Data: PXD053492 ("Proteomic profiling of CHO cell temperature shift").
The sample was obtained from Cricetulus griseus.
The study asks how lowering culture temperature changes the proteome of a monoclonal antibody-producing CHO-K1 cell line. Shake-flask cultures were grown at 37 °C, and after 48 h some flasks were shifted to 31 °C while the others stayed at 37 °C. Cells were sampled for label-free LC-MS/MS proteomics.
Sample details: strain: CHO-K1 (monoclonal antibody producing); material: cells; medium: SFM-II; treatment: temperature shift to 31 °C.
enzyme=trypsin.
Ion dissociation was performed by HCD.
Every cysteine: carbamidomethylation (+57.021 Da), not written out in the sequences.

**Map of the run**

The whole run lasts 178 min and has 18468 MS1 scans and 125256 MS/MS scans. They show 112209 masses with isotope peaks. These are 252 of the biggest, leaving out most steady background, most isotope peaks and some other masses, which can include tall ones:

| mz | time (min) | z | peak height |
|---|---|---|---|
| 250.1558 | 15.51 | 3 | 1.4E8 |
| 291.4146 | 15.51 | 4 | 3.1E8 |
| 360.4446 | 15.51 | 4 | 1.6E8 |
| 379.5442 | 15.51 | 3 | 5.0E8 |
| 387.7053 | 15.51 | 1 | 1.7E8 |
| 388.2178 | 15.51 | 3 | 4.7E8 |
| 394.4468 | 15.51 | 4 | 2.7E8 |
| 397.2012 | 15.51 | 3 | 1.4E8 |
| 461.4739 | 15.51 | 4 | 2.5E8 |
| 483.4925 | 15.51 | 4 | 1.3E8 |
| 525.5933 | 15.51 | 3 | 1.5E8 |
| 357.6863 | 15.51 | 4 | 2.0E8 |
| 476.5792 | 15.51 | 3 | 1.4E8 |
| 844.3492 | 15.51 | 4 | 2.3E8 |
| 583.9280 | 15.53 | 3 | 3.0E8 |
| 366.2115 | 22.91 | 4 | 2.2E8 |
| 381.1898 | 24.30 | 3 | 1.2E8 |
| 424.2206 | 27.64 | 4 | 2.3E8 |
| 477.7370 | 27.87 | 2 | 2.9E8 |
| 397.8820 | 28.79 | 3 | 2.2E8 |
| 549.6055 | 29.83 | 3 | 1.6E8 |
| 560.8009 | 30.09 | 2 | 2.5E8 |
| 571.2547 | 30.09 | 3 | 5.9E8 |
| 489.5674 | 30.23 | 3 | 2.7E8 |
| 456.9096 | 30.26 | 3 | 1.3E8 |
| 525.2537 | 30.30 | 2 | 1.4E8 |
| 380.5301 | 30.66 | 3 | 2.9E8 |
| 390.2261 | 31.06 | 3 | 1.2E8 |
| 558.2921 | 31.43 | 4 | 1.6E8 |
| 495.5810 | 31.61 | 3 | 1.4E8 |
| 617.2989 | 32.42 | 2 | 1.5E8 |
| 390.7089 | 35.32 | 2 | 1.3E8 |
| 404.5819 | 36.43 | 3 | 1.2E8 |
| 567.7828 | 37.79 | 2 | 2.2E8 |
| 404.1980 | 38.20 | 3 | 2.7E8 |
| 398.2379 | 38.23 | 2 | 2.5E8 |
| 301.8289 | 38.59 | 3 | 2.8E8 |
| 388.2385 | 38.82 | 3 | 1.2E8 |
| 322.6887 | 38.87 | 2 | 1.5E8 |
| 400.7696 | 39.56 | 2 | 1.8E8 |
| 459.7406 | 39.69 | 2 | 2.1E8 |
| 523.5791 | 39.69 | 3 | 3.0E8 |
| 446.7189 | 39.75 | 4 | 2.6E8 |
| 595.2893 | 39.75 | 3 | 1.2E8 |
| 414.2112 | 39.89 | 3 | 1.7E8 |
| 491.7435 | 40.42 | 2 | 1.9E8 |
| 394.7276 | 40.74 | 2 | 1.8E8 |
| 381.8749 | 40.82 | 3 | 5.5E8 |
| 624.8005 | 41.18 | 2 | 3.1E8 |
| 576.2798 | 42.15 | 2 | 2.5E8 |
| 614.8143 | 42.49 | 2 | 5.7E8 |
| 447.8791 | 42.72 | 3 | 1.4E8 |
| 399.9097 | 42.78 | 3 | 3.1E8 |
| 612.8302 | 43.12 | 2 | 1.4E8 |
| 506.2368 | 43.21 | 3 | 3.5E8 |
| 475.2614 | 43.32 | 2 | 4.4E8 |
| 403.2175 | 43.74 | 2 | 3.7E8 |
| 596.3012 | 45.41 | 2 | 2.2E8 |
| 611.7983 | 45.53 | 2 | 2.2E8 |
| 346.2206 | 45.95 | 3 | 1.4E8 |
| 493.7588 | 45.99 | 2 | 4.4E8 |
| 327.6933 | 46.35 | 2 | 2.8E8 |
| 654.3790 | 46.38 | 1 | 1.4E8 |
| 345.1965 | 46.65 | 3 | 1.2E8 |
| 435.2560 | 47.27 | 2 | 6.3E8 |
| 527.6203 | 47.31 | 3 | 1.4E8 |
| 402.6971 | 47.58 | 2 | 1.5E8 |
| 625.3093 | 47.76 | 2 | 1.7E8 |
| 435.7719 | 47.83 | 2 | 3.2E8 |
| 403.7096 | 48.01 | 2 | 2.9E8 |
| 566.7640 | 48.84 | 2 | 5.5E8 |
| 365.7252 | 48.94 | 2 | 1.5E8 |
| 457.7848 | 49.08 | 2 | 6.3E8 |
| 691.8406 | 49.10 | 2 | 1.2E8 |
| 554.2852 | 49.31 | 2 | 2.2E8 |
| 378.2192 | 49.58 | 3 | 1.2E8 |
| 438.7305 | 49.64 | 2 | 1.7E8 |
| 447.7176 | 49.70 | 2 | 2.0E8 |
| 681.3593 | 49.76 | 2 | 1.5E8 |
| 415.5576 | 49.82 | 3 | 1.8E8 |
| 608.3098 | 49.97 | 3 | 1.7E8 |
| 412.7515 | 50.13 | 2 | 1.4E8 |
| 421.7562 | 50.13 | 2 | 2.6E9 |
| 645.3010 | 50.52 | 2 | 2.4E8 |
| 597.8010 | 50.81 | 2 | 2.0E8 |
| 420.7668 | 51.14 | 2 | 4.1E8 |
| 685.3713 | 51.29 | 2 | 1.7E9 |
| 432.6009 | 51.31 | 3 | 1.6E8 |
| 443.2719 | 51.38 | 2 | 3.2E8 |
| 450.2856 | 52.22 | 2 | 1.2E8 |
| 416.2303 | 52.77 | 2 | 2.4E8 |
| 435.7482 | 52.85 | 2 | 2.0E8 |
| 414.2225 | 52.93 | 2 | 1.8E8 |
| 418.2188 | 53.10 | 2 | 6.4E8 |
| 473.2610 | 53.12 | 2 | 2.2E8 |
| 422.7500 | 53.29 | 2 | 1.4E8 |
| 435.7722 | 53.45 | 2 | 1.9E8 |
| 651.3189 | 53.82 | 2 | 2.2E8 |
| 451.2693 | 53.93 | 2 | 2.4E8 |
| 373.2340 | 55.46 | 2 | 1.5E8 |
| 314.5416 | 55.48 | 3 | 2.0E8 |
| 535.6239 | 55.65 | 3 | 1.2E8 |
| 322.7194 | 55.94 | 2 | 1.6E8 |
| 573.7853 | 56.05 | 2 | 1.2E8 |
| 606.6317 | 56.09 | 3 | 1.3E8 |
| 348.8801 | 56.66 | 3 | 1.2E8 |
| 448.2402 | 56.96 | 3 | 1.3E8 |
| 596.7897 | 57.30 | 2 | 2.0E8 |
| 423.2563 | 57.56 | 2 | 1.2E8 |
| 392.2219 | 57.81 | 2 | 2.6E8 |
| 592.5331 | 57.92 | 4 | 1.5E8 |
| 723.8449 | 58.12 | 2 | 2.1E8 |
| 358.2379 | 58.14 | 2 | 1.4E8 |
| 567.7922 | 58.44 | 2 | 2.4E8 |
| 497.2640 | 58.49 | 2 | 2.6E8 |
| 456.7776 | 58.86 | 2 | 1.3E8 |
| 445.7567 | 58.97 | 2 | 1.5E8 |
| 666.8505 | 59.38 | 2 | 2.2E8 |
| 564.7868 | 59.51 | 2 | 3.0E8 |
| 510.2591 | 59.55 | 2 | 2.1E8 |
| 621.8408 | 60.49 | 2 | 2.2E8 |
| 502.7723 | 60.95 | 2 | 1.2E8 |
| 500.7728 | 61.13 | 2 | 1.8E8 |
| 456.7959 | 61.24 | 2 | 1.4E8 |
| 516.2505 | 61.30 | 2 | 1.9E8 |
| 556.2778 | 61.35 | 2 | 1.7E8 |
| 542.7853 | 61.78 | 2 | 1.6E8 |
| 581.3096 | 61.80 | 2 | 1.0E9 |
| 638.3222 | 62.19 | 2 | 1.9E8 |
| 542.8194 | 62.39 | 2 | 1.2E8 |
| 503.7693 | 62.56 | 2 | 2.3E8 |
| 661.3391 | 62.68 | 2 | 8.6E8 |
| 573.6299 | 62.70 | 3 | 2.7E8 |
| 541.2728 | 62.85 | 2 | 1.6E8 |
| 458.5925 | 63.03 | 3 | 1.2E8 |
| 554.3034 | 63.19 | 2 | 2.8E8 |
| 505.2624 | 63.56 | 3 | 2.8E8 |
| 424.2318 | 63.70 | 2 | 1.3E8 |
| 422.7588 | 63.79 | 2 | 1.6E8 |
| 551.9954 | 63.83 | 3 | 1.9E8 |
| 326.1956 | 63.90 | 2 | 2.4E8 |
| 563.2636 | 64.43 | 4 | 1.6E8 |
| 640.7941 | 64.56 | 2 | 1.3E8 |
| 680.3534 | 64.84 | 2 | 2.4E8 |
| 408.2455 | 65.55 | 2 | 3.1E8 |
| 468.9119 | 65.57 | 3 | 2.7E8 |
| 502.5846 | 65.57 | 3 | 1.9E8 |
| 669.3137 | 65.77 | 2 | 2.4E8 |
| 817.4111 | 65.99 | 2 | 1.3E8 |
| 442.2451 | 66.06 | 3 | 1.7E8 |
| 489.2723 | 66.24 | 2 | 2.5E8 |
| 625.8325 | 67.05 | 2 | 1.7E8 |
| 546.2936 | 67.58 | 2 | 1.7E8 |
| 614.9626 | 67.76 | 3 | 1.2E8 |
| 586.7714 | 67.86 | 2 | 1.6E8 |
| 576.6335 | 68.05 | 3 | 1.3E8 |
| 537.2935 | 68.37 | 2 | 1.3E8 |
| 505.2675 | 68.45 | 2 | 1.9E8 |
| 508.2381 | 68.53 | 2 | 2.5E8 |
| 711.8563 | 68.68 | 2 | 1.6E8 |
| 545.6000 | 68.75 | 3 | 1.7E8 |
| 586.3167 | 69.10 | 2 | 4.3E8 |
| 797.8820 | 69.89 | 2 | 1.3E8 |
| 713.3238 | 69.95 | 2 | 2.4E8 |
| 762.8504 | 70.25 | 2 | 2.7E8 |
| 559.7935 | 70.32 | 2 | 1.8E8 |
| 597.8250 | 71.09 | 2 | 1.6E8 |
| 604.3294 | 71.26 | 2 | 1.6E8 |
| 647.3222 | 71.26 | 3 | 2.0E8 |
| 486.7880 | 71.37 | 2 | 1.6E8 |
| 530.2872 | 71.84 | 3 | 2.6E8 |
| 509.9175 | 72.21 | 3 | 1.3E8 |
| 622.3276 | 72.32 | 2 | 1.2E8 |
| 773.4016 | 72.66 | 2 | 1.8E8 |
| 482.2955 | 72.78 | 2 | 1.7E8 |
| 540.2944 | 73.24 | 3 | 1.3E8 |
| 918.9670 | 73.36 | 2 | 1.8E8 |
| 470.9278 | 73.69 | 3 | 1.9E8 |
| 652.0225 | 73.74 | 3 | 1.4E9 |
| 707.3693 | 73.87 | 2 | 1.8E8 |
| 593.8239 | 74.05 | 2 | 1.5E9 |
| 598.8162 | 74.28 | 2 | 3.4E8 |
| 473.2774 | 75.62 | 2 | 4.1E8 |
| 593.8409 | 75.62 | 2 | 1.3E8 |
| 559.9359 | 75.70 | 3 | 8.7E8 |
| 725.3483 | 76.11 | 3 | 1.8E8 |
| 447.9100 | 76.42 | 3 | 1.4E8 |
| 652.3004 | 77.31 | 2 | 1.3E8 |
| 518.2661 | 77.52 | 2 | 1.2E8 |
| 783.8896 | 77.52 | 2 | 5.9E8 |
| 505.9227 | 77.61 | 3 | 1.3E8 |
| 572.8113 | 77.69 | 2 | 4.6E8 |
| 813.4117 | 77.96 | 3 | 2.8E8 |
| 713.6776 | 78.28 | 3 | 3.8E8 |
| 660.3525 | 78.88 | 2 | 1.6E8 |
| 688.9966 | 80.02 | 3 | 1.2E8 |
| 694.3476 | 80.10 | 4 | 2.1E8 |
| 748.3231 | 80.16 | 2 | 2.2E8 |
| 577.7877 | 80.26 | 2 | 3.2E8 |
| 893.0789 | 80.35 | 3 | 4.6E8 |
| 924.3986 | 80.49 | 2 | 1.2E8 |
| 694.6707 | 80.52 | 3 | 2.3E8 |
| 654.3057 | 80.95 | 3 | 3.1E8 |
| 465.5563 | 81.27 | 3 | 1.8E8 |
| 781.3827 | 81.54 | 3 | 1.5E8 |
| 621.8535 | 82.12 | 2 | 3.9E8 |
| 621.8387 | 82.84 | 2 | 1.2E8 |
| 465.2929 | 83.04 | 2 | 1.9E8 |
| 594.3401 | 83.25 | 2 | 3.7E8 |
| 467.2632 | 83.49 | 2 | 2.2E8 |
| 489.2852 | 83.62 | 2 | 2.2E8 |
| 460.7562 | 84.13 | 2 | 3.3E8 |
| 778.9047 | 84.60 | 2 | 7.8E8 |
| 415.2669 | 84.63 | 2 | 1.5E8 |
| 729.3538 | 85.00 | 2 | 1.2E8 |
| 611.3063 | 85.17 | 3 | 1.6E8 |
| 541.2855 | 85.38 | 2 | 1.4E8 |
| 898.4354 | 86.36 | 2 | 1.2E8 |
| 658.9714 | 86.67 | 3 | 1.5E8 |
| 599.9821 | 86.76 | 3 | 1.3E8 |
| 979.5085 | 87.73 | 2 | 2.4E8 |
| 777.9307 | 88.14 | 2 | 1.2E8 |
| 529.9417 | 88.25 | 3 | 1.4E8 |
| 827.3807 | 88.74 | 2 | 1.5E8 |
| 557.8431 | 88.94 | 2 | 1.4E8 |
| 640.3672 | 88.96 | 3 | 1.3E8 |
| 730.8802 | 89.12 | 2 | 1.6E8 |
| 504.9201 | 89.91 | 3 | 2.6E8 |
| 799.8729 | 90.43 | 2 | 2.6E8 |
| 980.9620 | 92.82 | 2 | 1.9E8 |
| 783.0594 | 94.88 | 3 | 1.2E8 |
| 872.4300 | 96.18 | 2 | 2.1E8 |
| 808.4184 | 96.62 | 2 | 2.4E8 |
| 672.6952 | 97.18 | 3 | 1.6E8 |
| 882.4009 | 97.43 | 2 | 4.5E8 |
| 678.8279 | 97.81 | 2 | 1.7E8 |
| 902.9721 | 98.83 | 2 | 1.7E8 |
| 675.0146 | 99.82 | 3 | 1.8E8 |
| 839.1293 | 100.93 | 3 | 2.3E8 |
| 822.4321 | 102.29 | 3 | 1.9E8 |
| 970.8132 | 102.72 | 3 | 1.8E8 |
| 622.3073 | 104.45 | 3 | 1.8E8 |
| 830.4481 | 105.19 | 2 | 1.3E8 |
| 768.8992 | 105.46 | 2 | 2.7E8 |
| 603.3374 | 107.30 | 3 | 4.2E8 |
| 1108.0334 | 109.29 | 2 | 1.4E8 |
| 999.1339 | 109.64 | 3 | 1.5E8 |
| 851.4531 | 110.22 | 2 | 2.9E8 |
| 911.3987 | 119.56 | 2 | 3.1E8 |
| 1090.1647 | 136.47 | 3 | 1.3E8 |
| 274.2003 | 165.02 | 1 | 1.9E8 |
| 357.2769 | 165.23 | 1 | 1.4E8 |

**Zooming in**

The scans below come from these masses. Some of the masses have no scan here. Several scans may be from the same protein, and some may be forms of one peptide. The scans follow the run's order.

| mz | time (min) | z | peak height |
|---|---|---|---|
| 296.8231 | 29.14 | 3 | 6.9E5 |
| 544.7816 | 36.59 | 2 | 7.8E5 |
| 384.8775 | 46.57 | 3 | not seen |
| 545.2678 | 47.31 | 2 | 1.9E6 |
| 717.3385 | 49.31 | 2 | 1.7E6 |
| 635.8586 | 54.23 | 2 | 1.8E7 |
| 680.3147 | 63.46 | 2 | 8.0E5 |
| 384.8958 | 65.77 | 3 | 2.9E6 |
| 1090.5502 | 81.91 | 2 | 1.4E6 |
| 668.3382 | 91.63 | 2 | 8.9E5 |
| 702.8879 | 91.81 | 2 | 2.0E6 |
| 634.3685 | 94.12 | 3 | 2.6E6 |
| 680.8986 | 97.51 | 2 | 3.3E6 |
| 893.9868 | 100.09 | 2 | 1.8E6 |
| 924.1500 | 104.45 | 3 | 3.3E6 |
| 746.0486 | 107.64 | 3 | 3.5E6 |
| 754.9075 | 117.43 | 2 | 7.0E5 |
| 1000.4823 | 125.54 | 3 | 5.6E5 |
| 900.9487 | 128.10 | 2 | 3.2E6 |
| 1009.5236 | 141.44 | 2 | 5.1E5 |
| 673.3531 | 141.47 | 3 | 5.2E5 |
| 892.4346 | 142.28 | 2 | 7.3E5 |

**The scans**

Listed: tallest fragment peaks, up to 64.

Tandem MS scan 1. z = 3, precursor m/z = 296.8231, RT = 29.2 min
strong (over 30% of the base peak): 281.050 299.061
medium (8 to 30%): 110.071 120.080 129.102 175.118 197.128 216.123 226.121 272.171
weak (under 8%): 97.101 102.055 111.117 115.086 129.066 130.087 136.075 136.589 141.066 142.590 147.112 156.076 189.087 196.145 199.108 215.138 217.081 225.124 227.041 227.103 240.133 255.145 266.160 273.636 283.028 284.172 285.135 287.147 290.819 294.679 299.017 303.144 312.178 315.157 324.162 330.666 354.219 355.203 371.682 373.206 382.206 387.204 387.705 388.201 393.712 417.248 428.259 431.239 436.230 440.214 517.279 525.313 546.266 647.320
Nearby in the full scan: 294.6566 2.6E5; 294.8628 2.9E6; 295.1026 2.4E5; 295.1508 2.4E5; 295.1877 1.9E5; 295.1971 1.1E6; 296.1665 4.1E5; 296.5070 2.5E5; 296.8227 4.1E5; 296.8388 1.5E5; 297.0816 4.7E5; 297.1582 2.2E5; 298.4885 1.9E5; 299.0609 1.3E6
Assignment: QLTDFHK - near certain
Peak annotations:
m/z 147.11: y1
m/z 284.17: y2
m/z 142.59: y2^2
m/z 431.24: y3
m/z 216.12: y3^2
m/z 546.27: y4
m/z 273.64: y4^2
m/z 647.32: y5
m/z 324.16: y5^2
m/z 371.68: b6^2
m/z 129.10: y1-H2O
m/z 130.09: y1-NH3
m/z 266.16: y2-H2O
m/z 315.16: y5-H2O^2
m/z 225.12: b2-NH3
m/z 440.21: b4-H2O
m/z 290.82: parent-H2O^3
m/z 110.07: H immonium
m/z 120.08: F immonium

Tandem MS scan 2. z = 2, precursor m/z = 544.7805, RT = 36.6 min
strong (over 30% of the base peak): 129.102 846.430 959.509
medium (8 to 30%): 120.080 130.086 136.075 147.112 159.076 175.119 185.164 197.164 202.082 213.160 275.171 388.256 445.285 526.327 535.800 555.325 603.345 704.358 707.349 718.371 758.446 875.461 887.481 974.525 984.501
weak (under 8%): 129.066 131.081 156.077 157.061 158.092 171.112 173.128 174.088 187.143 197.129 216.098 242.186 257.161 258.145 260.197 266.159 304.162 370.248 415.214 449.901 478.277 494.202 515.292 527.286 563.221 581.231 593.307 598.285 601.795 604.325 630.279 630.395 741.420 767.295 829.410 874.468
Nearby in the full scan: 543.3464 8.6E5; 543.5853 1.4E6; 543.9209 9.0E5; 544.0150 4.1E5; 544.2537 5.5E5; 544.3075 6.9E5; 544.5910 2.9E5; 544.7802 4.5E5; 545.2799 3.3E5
Assignment: NSEQEILQK - near certain
Peak annotations:
m/z 147.11: y1
m/z 275.17: y2
m/z 388.26: y3
m/z 630.40: y5
m/z 758.45: y6
m/z 887.48: y7
m/z 974.53: y8
m/z 202.08: b2
m/z 129.10: y1-H2O
m/z 130.09: y1-NH3
m/z 257.16: y2-H2O
m/z 258.15: y2-NH3
m/z 741.42: y6-NH3
m/z 174.09: a2
Apparently also in the isolation window: KLQDSVLER [z=2] - y1 175.12, b2 242.19, y2 304.16, b3 370.25, y5 603.35, y6 718.37, y7 846.43

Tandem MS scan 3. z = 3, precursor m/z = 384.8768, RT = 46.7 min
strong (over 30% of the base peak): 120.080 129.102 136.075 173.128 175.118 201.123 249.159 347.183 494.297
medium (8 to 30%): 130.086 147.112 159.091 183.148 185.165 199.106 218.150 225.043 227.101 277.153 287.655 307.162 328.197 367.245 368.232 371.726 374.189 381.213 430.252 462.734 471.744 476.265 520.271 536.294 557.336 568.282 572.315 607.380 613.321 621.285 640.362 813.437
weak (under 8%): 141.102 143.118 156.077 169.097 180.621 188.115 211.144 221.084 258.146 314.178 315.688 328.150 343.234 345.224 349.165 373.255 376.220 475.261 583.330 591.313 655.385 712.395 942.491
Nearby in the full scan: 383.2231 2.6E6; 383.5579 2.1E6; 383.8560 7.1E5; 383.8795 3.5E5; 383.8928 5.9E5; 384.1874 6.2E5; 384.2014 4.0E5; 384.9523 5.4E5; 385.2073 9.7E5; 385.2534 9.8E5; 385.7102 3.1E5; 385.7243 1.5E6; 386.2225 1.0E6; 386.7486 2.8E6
Assignment: LPETVHMAVR - near certain
Peak annotations:
m/z 175.12: y1
m/z 345.22: y3
m/z 476.27: y4
m/z 613.32: y5
m/z 307.16: y5^2
m/z 712.40: y6
m/z 813.44: y7
m/z 942.49: y8
m/z 471.74: y8^2
m/z 520.27: y9^2
m/z 347.18: y9^3
m/z 211.14: b2
m/z 328.20: y3-NH3
m/z 462.73: y8-H2O^2
m/z 183.15: a2

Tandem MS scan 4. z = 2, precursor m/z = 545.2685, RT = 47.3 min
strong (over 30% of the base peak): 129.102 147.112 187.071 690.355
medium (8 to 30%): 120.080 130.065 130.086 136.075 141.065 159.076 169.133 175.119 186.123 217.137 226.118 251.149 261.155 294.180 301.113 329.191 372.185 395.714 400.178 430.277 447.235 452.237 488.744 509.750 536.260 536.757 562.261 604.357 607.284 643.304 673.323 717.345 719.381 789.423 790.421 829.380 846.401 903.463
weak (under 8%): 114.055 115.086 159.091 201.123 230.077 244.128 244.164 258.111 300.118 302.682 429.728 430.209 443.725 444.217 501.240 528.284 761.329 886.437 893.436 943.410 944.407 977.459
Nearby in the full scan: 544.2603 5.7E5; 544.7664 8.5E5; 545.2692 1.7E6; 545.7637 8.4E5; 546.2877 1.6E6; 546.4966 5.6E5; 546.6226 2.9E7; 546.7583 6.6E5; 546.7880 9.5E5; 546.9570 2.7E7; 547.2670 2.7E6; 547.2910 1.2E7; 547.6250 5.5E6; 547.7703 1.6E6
Assignment: [Acetyl]-AGEADGPFKR - near certain
Peak annotations:
m/z 175.12: y1
m/z 604.36: y5
m/z 302.68: y5^2
m/z 719.38: y6
m/z 790.42: y7
m/z 395.71: y7^2
m/z 488.74: y9^2
m/z 114.06: b1
m/z 300.12: b3
m/z 536.26: parent-H2O^2
m/z 536.76: parent-NH3^2
m/z 120.08: F immonium

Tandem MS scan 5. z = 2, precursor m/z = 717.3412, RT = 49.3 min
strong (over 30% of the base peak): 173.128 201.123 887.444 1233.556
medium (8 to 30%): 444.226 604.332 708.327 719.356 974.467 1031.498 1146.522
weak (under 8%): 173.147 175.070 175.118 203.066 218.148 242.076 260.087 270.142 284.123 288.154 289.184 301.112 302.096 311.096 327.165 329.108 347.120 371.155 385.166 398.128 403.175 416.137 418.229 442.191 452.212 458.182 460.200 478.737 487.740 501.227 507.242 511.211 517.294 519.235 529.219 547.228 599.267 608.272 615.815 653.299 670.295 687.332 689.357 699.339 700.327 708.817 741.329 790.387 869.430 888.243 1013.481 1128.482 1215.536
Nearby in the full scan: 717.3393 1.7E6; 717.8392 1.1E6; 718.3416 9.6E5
Assignment: SLSDGSPADSVEAAK - near certain
Peak annotations:
m/z 218.15: y2
m/z 289.18: y3
m/z 418.23: y4
m/z 517.29: y5
m/z 604.33: y6
m/z 719.36: y7
m/z 790.39: y8
m/z 887.44: y9
m/z 444.23: y9^2
m/z 974.47: y10
m/z 487.74: y10^2
m/z 1031.50: y11
m/z 1146.52: y12
m/z 1233.56: y13
m/z 201.12: b2
m/z 288.15: b3
m/z 403.18: b4
m/z 460.20: b5
m/z 547.23: b6
m/z 869.43: y9-H2O
m/z 478.74: y10-H2O^2
m/z 1013.48: y11-H2O
m/z 507.24: y11-H2O^2
m/z 1215.54: y13-H2O
m/z 608.27: y13-H2O^2
m/z 270.14: b3-H2O
m/z 385.17: b4-H2O
m/z 442.19: b5-H2O
m/z 529.22: b6-H2O
m/z 173.13: a2
m/z 519.24: a6
m/z 708.33: parent-H2O^2
m/z 708.82: parent-NH3^2
m/z 175.07: internal SD-CO
m/z 203.07: internal SD
m/z 242.08: internal SDG-H2O
m/z 260.09: internal SDG
m/z 284.12: internal PAD
m/z 347.12: internal SDGS
m/z 371.16: internal SPAD
m/z 599.27: internal PADSVE

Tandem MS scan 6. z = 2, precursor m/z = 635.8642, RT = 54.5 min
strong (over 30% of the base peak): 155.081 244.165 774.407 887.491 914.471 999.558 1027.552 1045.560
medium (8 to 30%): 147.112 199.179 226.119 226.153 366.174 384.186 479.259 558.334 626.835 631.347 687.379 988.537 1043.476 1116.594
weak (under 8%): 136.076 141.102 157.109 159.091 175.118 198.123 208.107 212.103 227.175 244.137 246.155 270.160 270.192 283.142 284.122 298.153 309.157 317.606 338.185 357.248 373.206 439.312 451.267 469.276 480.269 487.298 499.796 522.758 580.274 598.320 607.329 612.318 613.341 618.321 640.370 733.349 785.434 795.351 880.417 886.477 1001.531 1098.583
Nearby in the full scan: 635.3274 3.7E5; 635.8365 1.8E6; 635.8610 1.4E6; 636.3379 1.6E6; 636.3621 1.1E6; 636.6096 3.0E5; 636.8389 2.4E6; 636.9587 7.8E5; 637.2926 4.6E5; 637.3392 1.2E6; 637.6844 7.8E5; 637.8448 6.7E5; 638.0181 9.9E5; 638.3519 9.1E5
Assignment: RIPYTPGEIPK - very likely
Peak annotations:
m/z 147.11: y1
m/z 244.17: y2
m/z 357.25: y3
m/z 640.37: y6
m/z 1001.53: y9
m/z 270.19: b2
m/z 631.35: b5
m/z 785.43: b7
m/z 914.47: b8
m/z 1027.55: b9
m/z 226.15: y2-H2O
m/z 886.48: y8-H2O
m/z 613.34: b5-H2O
m/z 999.56: a9
m/z 284.12: internal PGE
m/z 136.08: Y immonium
Apparently also in the isolation window: GPAGTLSEAQLAR [z=2] - b2 155.08, y1 175.12, b3 226.12, y2 246.16, b5 384.19, y4 487.30, y5 558.33, y6 687.38, y7 774.41, y8 887.49, y9 988.54, y10 1045.56, y11 1116.59

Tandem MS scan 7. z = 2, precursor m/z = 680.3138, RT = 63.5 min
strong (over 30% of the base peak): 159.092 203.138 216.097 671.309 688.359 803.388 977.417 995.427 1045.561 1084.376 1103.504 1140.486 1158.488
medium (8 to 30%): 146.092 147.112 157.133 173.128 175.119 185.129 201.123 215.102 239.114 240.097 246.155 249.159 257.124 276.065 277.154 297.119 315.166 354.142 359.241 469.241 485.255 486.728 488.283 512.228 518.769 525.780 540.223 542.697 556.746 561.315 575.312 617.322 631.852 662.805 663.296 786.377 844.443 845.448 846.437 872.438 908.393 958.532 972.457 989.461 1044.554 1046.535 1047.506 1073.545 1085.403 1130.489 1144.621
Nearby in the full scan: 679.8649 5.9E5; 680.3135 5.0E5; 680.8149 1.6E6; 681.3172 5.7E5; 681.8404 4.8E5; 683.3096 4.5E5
Assignment: QQGGWDAEELAR - near certain
Peak annotations:
m/z 175.12: y1
m/z 246.16: y2
m/z 359.24: y3
m/z 488.28: y4
m/z 617.32: y5
m/z 688.36: y6
m/z 803.39: y7
m/z 989.46: y8
m/z 1103.50: y10
m/z 257.12: b2
m/z 486.73: y8-NH3^2
m/z 239.11: b2-H2O
m/z 240.10: b2-NH3
m/z 297.12: b3-NH3
m/z 354.14: b4-NH3
m/z 540.22: b5-NH3
m/z 671.31: parent-H2O^2
m/z 159.09: W immonium

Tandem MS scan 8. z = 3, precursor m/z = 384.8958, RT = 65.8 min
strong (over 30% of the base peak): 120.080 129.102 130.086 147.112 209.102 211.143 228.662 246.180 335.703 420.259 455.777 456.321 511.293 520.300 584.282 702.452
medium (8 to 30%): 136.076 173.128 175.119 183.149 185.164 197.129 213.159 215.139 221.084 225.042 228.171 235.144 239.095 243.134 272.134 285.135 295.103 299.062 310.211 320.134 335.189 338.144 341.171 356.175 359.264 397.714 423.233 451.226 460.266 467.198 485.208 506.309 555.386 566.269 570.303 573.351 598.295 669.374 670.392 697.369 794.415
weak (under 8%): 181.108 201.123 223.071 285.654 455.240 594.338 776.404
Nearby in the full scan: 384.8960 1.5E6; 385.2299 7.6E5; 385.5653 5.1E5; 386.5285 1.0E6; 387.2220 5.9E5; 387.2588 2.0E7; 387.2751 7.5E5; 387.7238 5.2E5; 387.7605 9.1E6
Assignment: LEAHFVPLVK - near certain
Peak annotations:
m/z 147.11: y1
m/z 246.18: y2
m/z 359.26: y3
m/z 456.32: y4
m/z 228.66: y4^2
m/z 555.39: y5
m/z 702.45: y6
m/z 420.26: y7^2
m/z 455.78: y8^2
m/z 520.30: y9^2
m/z 243.13: b2
m/z 451.23: b4
m/z 598.30: b5
m/z 697.37: b6
m/z 794.42: b7
m/z 397.71: b7^2
m/z 129.10: y1-H2O
m/z 130.09: y1-NH3
m/z 228.17: y2-H2O
m/z 511.29: y9-H2O^2
m/z 776.40: b7-H2O
m/z 215.14: a2
m/z 423.23: a4
m/z 570.30: a5
m/z 669.37: a6
m/z 181.11: internal AH-CO
m/z 183.15: internal PL-CO
m/z 185.16: internal LV-CO
m/z 197.13: internal VP
m/z 209.10: internal AH
m/z 211.14: internal PL
m/z 213.16: internal LV
m/z 285.14: internal HF
m/z 310.21: internal VPL
m/z 320.13: internal EAH-H2O
m/z 338.14: internal EAH
m/z 455.24: internal AHFV
m/z 120.08: F immonium

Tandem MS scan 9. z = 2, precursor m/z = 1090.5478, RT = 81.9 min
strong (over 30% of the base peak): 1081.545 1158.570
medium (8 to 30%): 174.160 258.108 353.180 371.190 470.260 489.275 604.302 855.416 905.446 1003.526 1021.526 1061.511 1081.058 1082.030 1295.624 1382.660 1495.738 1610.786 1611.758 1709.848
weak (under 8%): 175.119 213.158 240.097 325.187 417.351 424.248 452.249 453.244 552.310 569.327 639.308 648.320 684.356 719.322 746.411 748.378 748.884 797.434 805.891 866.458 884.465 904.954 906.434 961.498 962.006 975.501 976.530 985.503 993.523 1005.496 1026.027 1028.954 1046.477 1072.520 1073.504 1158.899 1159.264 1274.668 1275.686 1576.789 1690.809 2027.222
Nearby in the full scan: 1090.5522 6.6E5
Assignment: EQIVVDLSHPGVSVDDQVSR with an M+1 precursor - near certain
Peak annotations:
m/z 175.12: y1
m/z 489.28: y4
m/z 604.30: y5
m/z 719.32: y6
m/z 905.45: y8
m/z 1061.51: y10
m/z 1158.57: y11
m/z 1295.62: y12
m/z 648.32: y12^2
m/z 1382.66: y13
m/z 1495.74: y14
m/z 748.38: y14^2
m/z 1610.79: y15
m/z 805.89: y15^2
m/z 1709.85: y16
m/z 855.42: y16^2
m/z 904.95: y17^2
m/z 961.50: y18^2
m/z 258.11: b2
m/z 371.19: b3
m/z 470.26: b4
m/z 569.33: b5
m/z 684.36: b6
m/z 797.43: b7
m/z 884.47: b8
m/z 1021.53: b9
m/z 1274.67: b12
m/z 1690.81: b16
m/z 639.31: y12-H2O^2
m/z 240.10: b2-H2O
m/z 353.18: b3-H2O
m/z 452.25: b4-H2O
m/z 552.31: b5-NH3
m/z 866.46: b8-H2O
m/z 1003.53: b9-H2O
m/z 1081.06: parent-H2O^2
m/z 1081.55: parent-NH3^2
m/z 213.16: internal IV
m/z 748.88: y14^2 isotope
m/z 962.01: y18^2 isotope

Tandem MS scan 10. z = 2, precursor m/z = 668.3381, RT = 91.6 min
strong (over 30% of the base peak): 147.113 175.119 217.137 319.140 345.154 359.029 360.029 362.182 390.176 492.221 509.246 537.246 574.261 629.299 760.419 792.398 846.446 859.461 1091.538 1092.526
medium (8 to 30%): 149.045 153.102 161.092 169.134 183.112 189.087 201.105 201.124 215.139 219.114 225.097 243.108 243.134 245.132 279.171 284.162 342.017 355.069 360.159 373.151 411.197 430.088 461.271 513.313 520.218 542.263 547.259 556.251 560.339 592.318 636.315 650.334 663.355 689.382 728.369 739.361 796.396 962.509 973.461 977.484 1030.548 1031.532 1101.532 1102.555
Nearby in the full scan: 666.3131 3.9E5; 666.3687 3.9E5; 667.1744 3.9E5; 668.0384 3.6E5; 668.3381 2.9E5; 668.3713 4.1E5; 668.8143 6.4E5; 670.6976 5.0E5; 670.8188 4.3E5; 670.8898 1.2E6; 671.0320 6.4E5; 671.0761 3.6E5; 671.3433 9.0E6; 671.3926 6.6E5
Assignment: LMEGLEAFAQAR - very likely
Peak annotations:
m/z 175.12: y1
m/z 592.32: y5
m/z 663.36: y6
m/z 792.40: y7
m/z 962.51: y9
m/z 1091.54: y10
m/z 245.13: b2
m/z 217.14: a2

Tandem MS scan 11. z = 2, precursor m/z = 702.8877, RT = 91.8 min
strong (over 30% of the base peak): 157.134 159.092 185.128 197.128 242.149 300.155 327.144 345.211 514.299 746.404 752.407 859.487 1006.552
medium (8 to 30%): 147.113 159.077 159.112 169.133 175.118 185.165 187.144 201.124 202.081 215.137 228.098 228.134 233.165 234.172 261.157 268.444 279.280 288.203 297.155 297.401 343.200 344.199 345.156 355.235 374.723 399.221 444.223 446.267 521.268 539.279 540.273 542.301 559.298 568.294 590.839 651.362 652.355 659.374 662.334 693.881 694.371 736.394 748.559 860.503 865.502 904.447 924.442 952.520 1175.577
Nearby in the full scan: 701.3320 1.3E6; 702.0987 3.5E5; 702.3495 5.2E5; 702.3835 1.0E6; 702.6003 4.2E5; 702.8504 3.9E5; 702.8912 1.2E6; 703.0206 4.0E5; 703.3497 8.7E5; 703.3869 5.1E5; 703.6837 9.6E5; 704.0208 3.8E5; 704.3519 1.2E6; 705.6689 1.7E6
Assignment: ADLVFISVNTPTK - near certain
Peak annotations:
m/z 147.11: y1
m/z 345.21: y3
m/z 859.49: y8
m/z 1006.55: y9
m/z 300.16: b3
m/z 399.22: b4
m/z 659.37: b6
m/z 746.40: b7
m/z 159.08: a2
m/z 693.88: parent-H2O^2
m/z 694.37: parent-NH3^2

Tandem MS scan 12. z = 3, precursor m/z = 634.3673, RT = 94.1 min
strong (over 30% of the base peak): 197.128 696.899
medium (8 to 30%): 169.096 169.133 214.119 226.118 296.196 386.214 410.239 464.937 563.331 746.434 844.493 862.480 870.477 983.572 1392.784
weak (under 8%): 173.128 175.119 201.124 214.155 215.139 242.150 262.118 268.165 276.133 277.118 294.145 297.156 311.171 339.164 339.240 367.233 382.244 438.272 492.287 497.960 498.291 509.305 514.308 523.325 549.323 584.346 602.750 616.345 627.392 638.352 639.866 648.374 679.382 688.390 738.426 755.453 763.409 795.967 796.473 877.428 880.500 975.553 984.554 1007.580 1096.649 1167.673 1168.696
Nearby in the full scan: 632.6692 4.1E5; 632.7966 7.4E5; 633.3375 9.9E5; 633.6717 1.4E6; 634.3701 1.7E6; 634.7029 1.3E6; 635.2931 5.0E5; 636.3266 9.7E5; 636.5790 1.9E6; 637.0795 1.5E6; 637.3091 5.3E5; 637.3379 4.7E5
Assignment: AAAPVVPQALIDQLKPGGR - near certain
Peak annotations:
m/z 175.12: y1
m/z 386.21: y4
m/z 514.31: y5
m/z 627.39: y6
m/z 755.45: y7
m/z 870.48: y8
m/z 492.29: y9^2
m/z 1096.65: y10
m/z 1167.67: y11
m/z 584.35: y11^2
m/z 648.37: y12^2
m/z 1392.78: y13
m/z 696.90: y13^2
m/z 746.43: y14^2
m/z 795.97: y15^2
m/z 844.49: y16^2
m/z 563.33: y16^3
m/z 214.12: b3
m/z 311.17: b4
m/z 410.24: b5
m/z 509.31: b6
m/z 738.43: y7-NH3
m/z 639.87: y12-NH3^2
m/z 688.39: y13-NH3^2
m/z 382.24: a5
m/z 169.10: internal AP
m/z 169.13: internal PV-CO
m/z 197.13: internal PV
m/z 214.16: internal QL-CO
m/z 226.12: internal PQ
m/z 242.15: internal QL
m/z 268.17: internal APV
m/z 296.20: internal PVV
m/z 297.16: internal PQA
m/z 339.24: internal LKP
m/z 367.23: internal APVV
m/z 523.33: internal PQALI
m/z 638.35: internal PQALID
m/z 796.47: y15^2 isotope

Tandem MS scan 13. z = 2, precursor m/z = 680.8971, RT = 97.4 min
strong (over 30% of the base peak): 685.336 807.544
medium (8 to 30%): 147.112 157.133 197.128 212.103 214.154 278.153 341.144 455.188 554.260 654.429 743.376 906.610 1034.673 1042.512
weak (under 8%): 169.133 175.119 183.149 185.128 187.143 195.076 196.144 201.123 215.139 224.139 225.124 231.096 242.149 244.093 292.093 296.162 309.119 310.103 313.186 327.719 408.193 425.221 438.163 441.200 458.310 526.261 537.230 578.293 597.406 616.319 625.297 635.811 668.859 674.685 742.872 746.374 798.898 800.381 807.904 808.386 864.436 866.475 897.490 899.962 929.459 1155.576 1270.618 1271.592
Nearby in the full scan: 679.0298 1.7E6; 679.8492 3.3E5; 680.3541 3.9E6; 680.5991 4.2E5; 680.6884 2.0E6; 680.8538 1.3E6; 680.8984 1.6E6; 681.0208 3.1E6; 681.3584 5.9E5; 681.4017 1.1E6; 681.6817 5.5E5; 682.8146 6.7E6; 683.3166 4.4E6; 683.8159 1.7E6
Assignment: NPDQVPIPIVLR - near certain
Peak annotations:
m/z 175.12: y1
m/z 597.41: y5
m/z 807.54: y7
m/z 906.61: y8
m/z 1034.67: y9
m/z 212.10: b2
m/z 455.19: b4
m/z 554.26: b5
m/z 195.08: b2-NH3
m/z 309.12: b3-H2O
m/z 310.10: b3-NH3
m/z 438.16: b4-NH3
m/z 537.23: b5-NH3
m/z 526.26: a5
m/z 341.14: internal PDQ
Apparently also in the isolation window: QLALETIDINKDPYFMK [z=3] - y1 147.11, b2 242.15, y2 278.15, b3 313.19, y3 425.22, y5 685.34, y10 1270.62

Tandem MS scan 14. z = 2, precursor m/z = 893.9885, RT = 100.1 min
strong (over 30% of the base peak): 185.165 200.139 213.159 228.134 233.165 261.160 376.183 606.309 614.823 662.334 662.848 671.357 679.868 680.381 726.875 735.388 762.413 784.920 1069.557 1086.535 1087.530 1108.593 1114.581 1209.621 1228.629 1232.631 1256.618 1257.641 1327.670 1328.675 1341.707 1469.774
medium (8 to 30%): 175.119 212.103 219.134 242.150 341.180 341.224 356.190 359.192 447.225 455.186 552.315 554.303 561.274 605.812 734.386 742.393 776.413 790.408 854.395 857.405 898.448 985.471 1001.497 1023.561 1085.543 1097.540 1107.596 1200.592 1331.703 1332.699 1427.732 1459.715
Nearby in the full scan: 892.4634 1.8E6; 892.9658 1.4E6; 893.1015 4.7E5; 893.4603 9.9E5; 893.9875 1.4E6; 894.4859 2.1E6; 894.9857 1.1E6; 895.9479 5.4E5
Assignment: IFDANTKPNLNLQVLS - near certain
Peak annotations:
m/z 219.13: y2
m/z 261.16: b2
m/z 376.18: b3
m/z 447.23: b4
m/z 561.27: b5
m/z 790.41: b7
m/z 1001.50: b9
m/z 1114.58: b10
m/z 1228.63: b11
m/z 614.82: b11^2
m/z 1341.71: b12
m/z 671.36: b12^2
m/z 1469.77: b13
m/z 735.39: b13^2
m/z 784.92: b14^2
m/z 605.81: b11-H2O^2
m/z 606.31: b11-NH3^2
m/z 662.85: b12-NH3^2
m/z 726.88: b13-NH3^2
m/z 776.41: b14-NH3^2
m/z 233.17: a2
m/z 762.41: a7
m/z 356.19: internal NLQ
m/z 552.32: internal PNLNL

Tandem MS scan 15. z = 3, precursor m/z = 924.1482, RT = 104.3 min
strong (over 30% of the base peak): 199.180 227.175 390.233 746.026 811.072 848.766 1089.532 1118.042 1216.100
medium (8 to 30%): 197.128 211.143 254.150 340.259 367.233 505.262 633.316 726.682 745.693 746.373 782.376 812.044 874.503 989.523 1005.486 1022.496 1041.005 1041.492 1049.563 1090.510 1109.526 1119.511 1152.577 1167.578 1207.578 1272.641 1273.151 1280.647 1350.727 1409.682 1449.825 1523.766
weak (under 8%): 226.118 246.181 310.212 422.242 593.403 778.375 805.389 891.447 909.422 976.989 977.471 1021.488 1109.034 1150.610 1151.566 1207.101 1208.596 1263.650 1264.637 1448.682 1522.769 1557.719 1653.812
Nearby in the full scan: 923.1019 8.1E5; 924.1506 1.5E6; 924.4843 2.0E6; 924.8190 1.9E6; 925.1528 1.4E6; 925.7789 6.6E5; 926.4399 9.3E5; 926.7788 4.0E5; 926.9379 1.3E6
Assignment: LILPVGPAGGNQMLEQYDKLQDGSVK - near certain
Peak annotations:
m/z 246.18: y2
m/z 390.23: y4
m/z 505.26: y5
m/z 633.32: y6
m/z 874.50: y8
m/z 989.52: y9
m/z 1152.58: y10
m/z 1280.65: y11
m/z 1409.68: y12
m/z 1522.77: y13
m/z 1653.81: y14
m/z 891.45: y15^2
m/z 976.99: y17^2
m/z 1005.49: y18^2
m/z 1041.01: y19^2
m/z 1089.53: y20^2
m/z 1118.04: y21^2
m/z 1167.58: y22^2
m/z 1216.10: y23^2
m/z 811.07: y23^3
m/z 1272.64: y24^2
m/z 848.77: y24^3
m/z 227.18: b2
m/z 340.26: b3
m/z 593.40: b6
m/z 1109.03: y21-H2O^2
m/z 1109.53: y21-NH3^2
m/z 1207.10: y23-H2O^2
m/z 1207.58: y23-NH3^2
m/z 1263.65: y24-H2O^2
m/z 199.18: a2
m/z 197.13: internal PV
m/z 211.14: internal LP
m/z 226.12: internal GPA
m/z 254.15: internal PVG
m/z 310.21: internal LPV
m/z 367.23: internal LPVG
m/z 422.24: internal PVGPA
m/z 1273.15: y24^2 isotope
m/z 1523.77: y13 isotope

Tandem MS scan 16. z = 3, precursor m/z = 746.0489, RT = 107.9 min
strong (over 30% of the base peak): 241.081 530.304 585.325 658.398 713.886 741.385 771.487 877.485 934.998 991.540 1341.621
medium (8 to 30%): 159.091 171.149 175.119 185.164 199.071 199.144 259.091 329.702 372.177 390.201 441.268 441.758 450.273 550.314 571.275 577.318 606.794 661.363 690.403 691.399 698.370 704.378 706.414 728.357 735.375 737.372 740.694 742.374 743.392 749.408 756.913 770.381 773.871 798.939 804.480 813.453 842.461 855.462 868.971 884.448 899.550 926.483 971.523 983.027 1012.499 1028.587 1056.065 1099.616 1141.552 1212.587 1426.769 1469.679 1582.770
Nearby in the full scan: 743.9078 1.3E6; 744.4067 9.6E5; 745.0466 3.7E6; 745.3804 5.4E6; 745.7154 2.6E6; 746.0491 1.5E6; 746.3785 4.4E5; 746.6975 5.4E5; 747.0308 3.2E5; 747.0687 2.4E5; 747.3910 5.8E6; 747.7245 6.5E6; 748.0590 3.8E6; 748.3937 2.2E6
Assignment: not identified

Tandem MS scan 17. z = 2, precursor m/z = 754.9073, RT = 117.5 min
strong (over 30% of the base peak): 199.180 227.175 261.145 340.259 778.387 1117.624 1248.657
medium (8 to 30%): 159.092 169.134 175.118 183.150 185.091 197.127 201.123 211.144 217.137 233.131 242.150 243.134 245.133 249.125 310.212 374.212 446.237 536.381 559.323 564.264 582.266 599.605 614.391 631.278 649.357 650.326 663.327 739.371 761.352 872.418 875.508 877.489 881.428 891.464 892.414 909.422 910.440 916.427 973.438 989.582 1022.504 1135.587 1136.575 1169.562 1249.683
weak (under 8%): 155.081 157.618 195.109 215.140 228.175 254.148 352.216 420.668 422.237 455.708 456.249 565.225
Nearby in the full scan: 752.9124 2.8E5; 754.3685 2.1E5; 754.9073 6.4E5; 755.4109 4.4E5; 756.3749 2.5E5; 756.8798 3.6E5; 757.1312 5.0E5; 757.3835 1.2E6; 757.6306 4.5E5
Relative to scan 15, this peptide measures about 1261.62 Da lighter. Shared peaks include scan 15's b2 and b3. Moved by the same mass: that scan's y13 to 261.15 (y2 here).
Assignment: LILPVGPAGGNQMLE - near certain
Peak annotations:
m/z 261.15: y2
m/z 916.43: y9
m/z 973.44: y10
m/z 1169.56: y12
m/z 227.18: b2
m/z 340.26: b3
m/z 536.38: b5
m/z 989.58: b11
m/z 1117.62: b12
m/z 243.13: y2-H2O
m/z 199.18: a2
m/z 155.08: internal GP
m/z 169.13: internal PV-CO
m/z 183.15: internal LP-CO
m/z 197.13: internal PV
m/z 211.14: internal LP
m/z 217.14: internal ML-CO
m/z 245.13: internal ML
m/z 254.15: internal PVG
m/z 310.21: internal LPV
m/z 422.24: internal PVGPA

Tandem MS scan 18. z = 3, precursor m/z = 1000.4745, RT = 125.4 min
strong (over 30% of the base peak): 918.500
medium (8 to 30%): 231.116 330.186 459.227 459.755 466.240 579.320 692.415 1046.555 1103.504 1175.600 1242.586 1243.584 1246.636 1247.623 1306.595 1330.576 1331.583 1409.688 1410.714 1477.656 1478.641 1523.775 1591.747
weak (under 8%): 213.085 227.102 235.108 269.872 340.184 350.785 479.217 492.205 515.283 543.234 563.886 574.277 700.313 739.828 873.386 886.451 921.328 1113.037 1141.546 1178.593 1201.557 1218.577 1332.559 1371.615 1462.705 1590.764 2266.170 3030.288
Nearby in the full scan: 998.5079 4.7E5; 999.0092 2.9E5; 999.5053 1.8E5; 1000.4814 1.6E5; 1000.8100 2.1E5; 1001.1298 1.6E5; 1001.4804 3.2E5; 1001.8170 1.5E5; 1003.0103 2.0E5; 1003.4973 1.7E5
Assignment: MVVEPSLQDDSEFLYAEQPELLQYR - near certain
Peak annotations:
m/z 466.24: y3
m/z 579.32: y4
m/z 692.42: y5
m/z 918.50: y7
m/z 459.76: y7^2
m/z 1046.56: y8
m/z 1175.60: y9
m/z 1246.64: y10
m/z 1409.69: y11
m/z 231.12: b2
m/z 330.19: b3
m/z 459.23: b4
m/z 1201.56: b11
m/z 1330.58: b12
m/z 1477.66: b13
m/z 1590.76: b14
m/z 227.10: internal EP
m/z 235.11: internal YA
m/z 340.18: internal PEL
m/z 492.21: internal YAEQ
m/z 1331.58: b12 isotope

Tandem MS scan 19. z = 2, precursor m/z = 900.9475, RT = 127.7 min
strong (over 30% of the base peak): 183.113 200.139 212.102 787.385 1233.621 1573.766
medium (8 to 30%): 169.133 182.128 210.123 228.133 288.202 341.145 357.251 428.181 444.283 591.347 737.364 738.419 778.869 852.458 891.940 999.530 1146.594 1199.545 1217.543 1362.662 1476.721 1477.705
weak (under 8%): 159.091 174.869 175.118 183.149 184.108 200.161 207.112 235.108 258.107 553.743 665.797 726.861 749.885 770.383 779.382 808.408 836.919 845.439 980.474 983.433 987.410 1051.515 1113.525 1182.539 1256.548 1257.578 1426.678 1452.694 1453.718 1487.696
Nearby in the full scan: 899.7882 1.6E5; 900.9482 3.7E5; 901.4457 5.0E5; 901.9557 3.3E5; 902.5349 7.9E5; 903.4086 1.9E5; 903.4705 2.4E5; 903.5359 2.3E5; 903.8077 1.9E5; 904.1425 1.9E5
Assignment: QVPNESFFNFFSPLK - near certain
Peak annotations:
m/z 357.25: y3
m/z 444.28: y4
m/z 591.35: y5
m/z 738.42: y6
m/z 852.46: y7
m/z 999.53: y8
m/z 1146.59: y9
m/z 1233.62: y10
m/z 1362.66: y11
m/z 1476.72: y12
m/z 1573.77: y13
m/z 787.39: y13^2
m/z 836.92: y14^2
m/z 228.13: b2
m/z 778.87: y13-NH3^2
m/z 210.12: b2-H2O
m/z 200.14: a2
m/z 891.94: parent-H2O^2
m/z 184.11: internal PN-CO
m/z 207.11: internal SF-CO
m/z 212.10: internal PN
m/z 235.11: internal SF
m/z 341.15: internal PNE

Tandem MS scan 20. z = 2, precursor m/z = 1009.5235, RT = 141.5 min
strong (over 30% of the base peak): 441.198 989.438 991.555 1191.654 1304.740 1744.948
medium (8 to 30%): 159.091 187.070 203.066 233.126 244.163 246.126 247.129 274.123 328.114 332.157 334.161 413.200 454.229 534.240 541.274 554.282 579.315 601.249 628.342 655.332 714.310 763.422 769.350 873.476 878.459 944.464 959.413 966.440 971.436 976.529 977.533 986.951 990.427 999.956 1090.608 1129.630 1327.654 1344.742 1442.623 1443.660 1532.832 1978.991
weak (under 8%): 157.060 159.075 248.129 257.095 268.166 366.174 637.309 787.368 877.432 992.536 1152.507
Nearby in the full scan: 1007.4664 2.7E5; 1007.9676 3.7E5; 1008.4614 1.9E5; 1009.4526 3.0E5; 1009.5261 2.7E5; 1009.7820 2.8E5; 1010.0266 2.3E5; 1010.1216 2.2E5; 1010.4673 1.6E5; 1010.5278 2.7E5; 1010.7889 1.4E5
Assignment: LCPDDLITVLDAITFSPK - near certain
Peak annotations:
m/z 244.16: y2
m/z 579.32: y5
m/z 763.42: y7
m/z 878.46: y8
m/z 991.56: y9
m/z 1090.61: y10
m/z 1191.65: y11
m/z 1304.74: y12
m/z 1532.83: y14
m/z 1744.95: y16
m/z 274.12: b2
m/z 714.31: b6
m/z 944.46: y17-NH3^2
m/z 246.13: a2
m/z 328.11: internal PDD
m/z 332.16: internal FSP
m/z 441.20: internal PDDL
m/z 554.28: internal PDDLI

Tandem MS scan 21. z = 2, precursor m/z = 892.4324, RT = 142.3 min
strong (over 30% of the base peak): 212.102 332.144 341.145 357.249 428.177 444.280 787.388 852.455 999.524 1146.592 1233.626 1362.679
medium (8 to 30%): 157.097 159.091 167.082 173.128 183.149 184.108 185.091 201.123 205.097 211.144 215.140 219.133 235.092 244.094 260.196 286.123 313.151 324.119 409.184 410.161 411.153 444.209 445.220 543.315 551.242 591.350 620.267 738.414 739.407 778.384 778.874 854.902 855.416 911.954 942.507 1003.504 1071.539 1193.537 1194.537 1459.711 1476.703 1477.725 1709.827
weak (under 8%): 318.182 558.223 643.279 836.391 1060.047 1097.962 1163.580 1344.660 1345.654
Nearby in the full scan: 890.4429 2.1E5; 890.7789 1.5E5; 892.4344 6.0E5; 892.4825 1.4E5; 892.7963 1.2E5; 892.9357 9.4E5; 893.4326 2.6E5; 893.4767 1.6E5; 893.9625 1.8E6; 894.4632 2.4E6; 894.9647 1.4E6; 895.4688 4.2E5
Relative to scan 19, this peptide measures about 17.03 Da lighter. Recurring here: that scan's y6, y7, y8, y9, y10, y11, y12 and y13^2.
Assignment: [Gln->pyro-Glu]-QVPNESFFNFFSPLK - near certain
Peak annotations:
m/z 260.20: y2
m/z 357.25: y3
m/z 444.28: y4
m/z 591.35: y5
m/z 738.41: y6
m/z 852.46: y7
m/z 999.52: y8
m/z 1146.59: y9
m/z 1233.63: y10
m/z 1362.68: y11
m/z 1476.70: y12
m/z 787.39: y13^2
m/z 551.24: b5
m/z 1193.54: b10
m/z 1344.66: y11-H2O
m/z 1345.65: y11-NH3
m/z 1459.71: y12-NH3
m/z 778.38: y13-H2O^2
m/z 778.87: y13-NH3^2
m/z 620.27: b6-H2O
m/z 157.10: internal SP-CO
m/z 167.08: internal SP-H2O
m/z 183.15: internal PL-CO
m/z 184.11: internal PN-CO
m/z 185.09: internal SP
m/z 211.14: internal PL
m/z 212.10: internal PN
m/z 244.09: internal NE
m/z 341.15: internal PNE
m/z 409.18: internal FFN
m/z 428.18: internal PNES
m/z 1194.54: b10 isotope

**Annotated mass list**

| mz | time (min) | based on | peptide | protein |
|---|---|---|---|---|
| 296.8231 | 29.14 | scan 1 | QLTDFHK | Tnpo3 |
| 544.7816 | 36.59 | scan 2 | NSEQEILQK | Nbas |
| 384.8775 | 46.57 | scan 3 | LPETVHMAVR | Tnpo3 |
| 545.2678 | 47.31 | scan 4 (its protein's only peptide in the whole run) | [Acetyl]-AGEADGPFKR | MPDU1 (rests on one peptide) |
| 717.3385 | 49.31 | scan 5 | SLSDGSPADSVEAAK | Nap1l4 |
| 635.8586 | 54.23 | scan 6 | RIPYTPGEIPK | UDP-glucose 6-dehydrogenase (A0A8C2MC28) |
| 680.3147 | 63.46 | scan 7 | QQGGWDAEELAR | Nbas |
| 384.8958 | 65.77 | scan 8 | LEAHFVPLVK | Ppp2r1a |
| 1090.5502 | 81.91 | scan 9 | EQIVVDLSHPGVSVDDQVSR with an M+1 precursor | UDP-glucose 6-dehydrogenase (A0A8C2MC28) |
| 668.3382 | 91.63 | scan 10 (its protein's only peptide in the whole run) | LMEGLEAFAQAR | Naa80 (rests on one peptide) |
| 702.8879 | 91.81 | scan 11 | ADLVFISVNTPTK | UDP-glucose 6-dehydrogenase (A0A8C2MC28) |
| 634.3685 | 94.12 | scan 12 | AAAPVVPQALIDQLKPGGR | Protein-L-isoaspartate O-methyltransferase (A0A061IK25) |
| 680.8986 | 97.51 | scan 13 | NPDQVPIPIVLR | Arhgap1 |
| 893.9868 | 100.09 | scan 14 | IFDANTKPNLNLQVLS | UDP-glucose 6-dehydrogenase (A0A8C2MC28) |
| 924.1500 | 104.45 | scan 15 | LILPVGPAGGNQMLEQYDKLQDGSVK | Protein-L-isoaspartate O-methyltransferase (A0A061IK25) |
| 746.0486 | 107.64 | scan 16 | no label | - |
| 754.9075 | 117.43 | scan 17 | LILPVGPAGGNQMLE | Protein-L-isoaspartate O-methyltransferase (A0A061IK25) |
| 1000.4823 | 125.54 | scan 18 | MVVEPSLQDDSEFLYAEQPELLQYR | Nbas |
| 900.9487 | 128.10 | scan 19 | QVPNESFFNFFSPLK | Nap1l4 |
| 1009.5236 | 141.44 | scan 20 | LCPDDLITVLDAITFSPK | Nbas |
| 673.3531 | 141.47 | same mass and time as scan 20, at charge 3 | LCPDDLITVLDAITFSPK | Nbas |
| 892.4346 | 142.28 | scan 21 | [Gln->pyro-Glu]-QVPNESFFNFFSPLK | Nap1l4 |

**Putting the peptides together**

- Scans 1 and 3: 2 peptides of Transportin-3 (Tnpo3, G3GZ54). These scans cover residues 469-478 and 894-900 of its 923 residues.
- Scans 2, 7, 18 and 20: 4 peptides of Neuroblastoma-amplified sequence isoform X1 (Nbas, A0A9J7G9A5). These scans cover residues 808-832, 1874-1891, 1965-1973 and 2310-2321 of its 2360 residues.
- Scans 5, 19 and 21: 2 peptides of Nucleosome assembly protein 1-like 4 (Nap1l4, A0A8C2MEZ2). These scans cover residues 5-19 and 283-297 of its 386 residues.
- Scans 6, 9, 11 and 14: 4 peptides of UDP-glucose 6-dehydrogenase (LOC100770435, A0A8C2MC28). These scans cover residues 82-94, 143-158, 374-393 and 470-480 of its 493 residues.
- Scans 12, 15 and 17: 3 peptides of Protein-L-isoaspartate O-methyltransferase (H671_2g5640, A0A061IK25). These scans cover residues 256-300 of its 323 residues.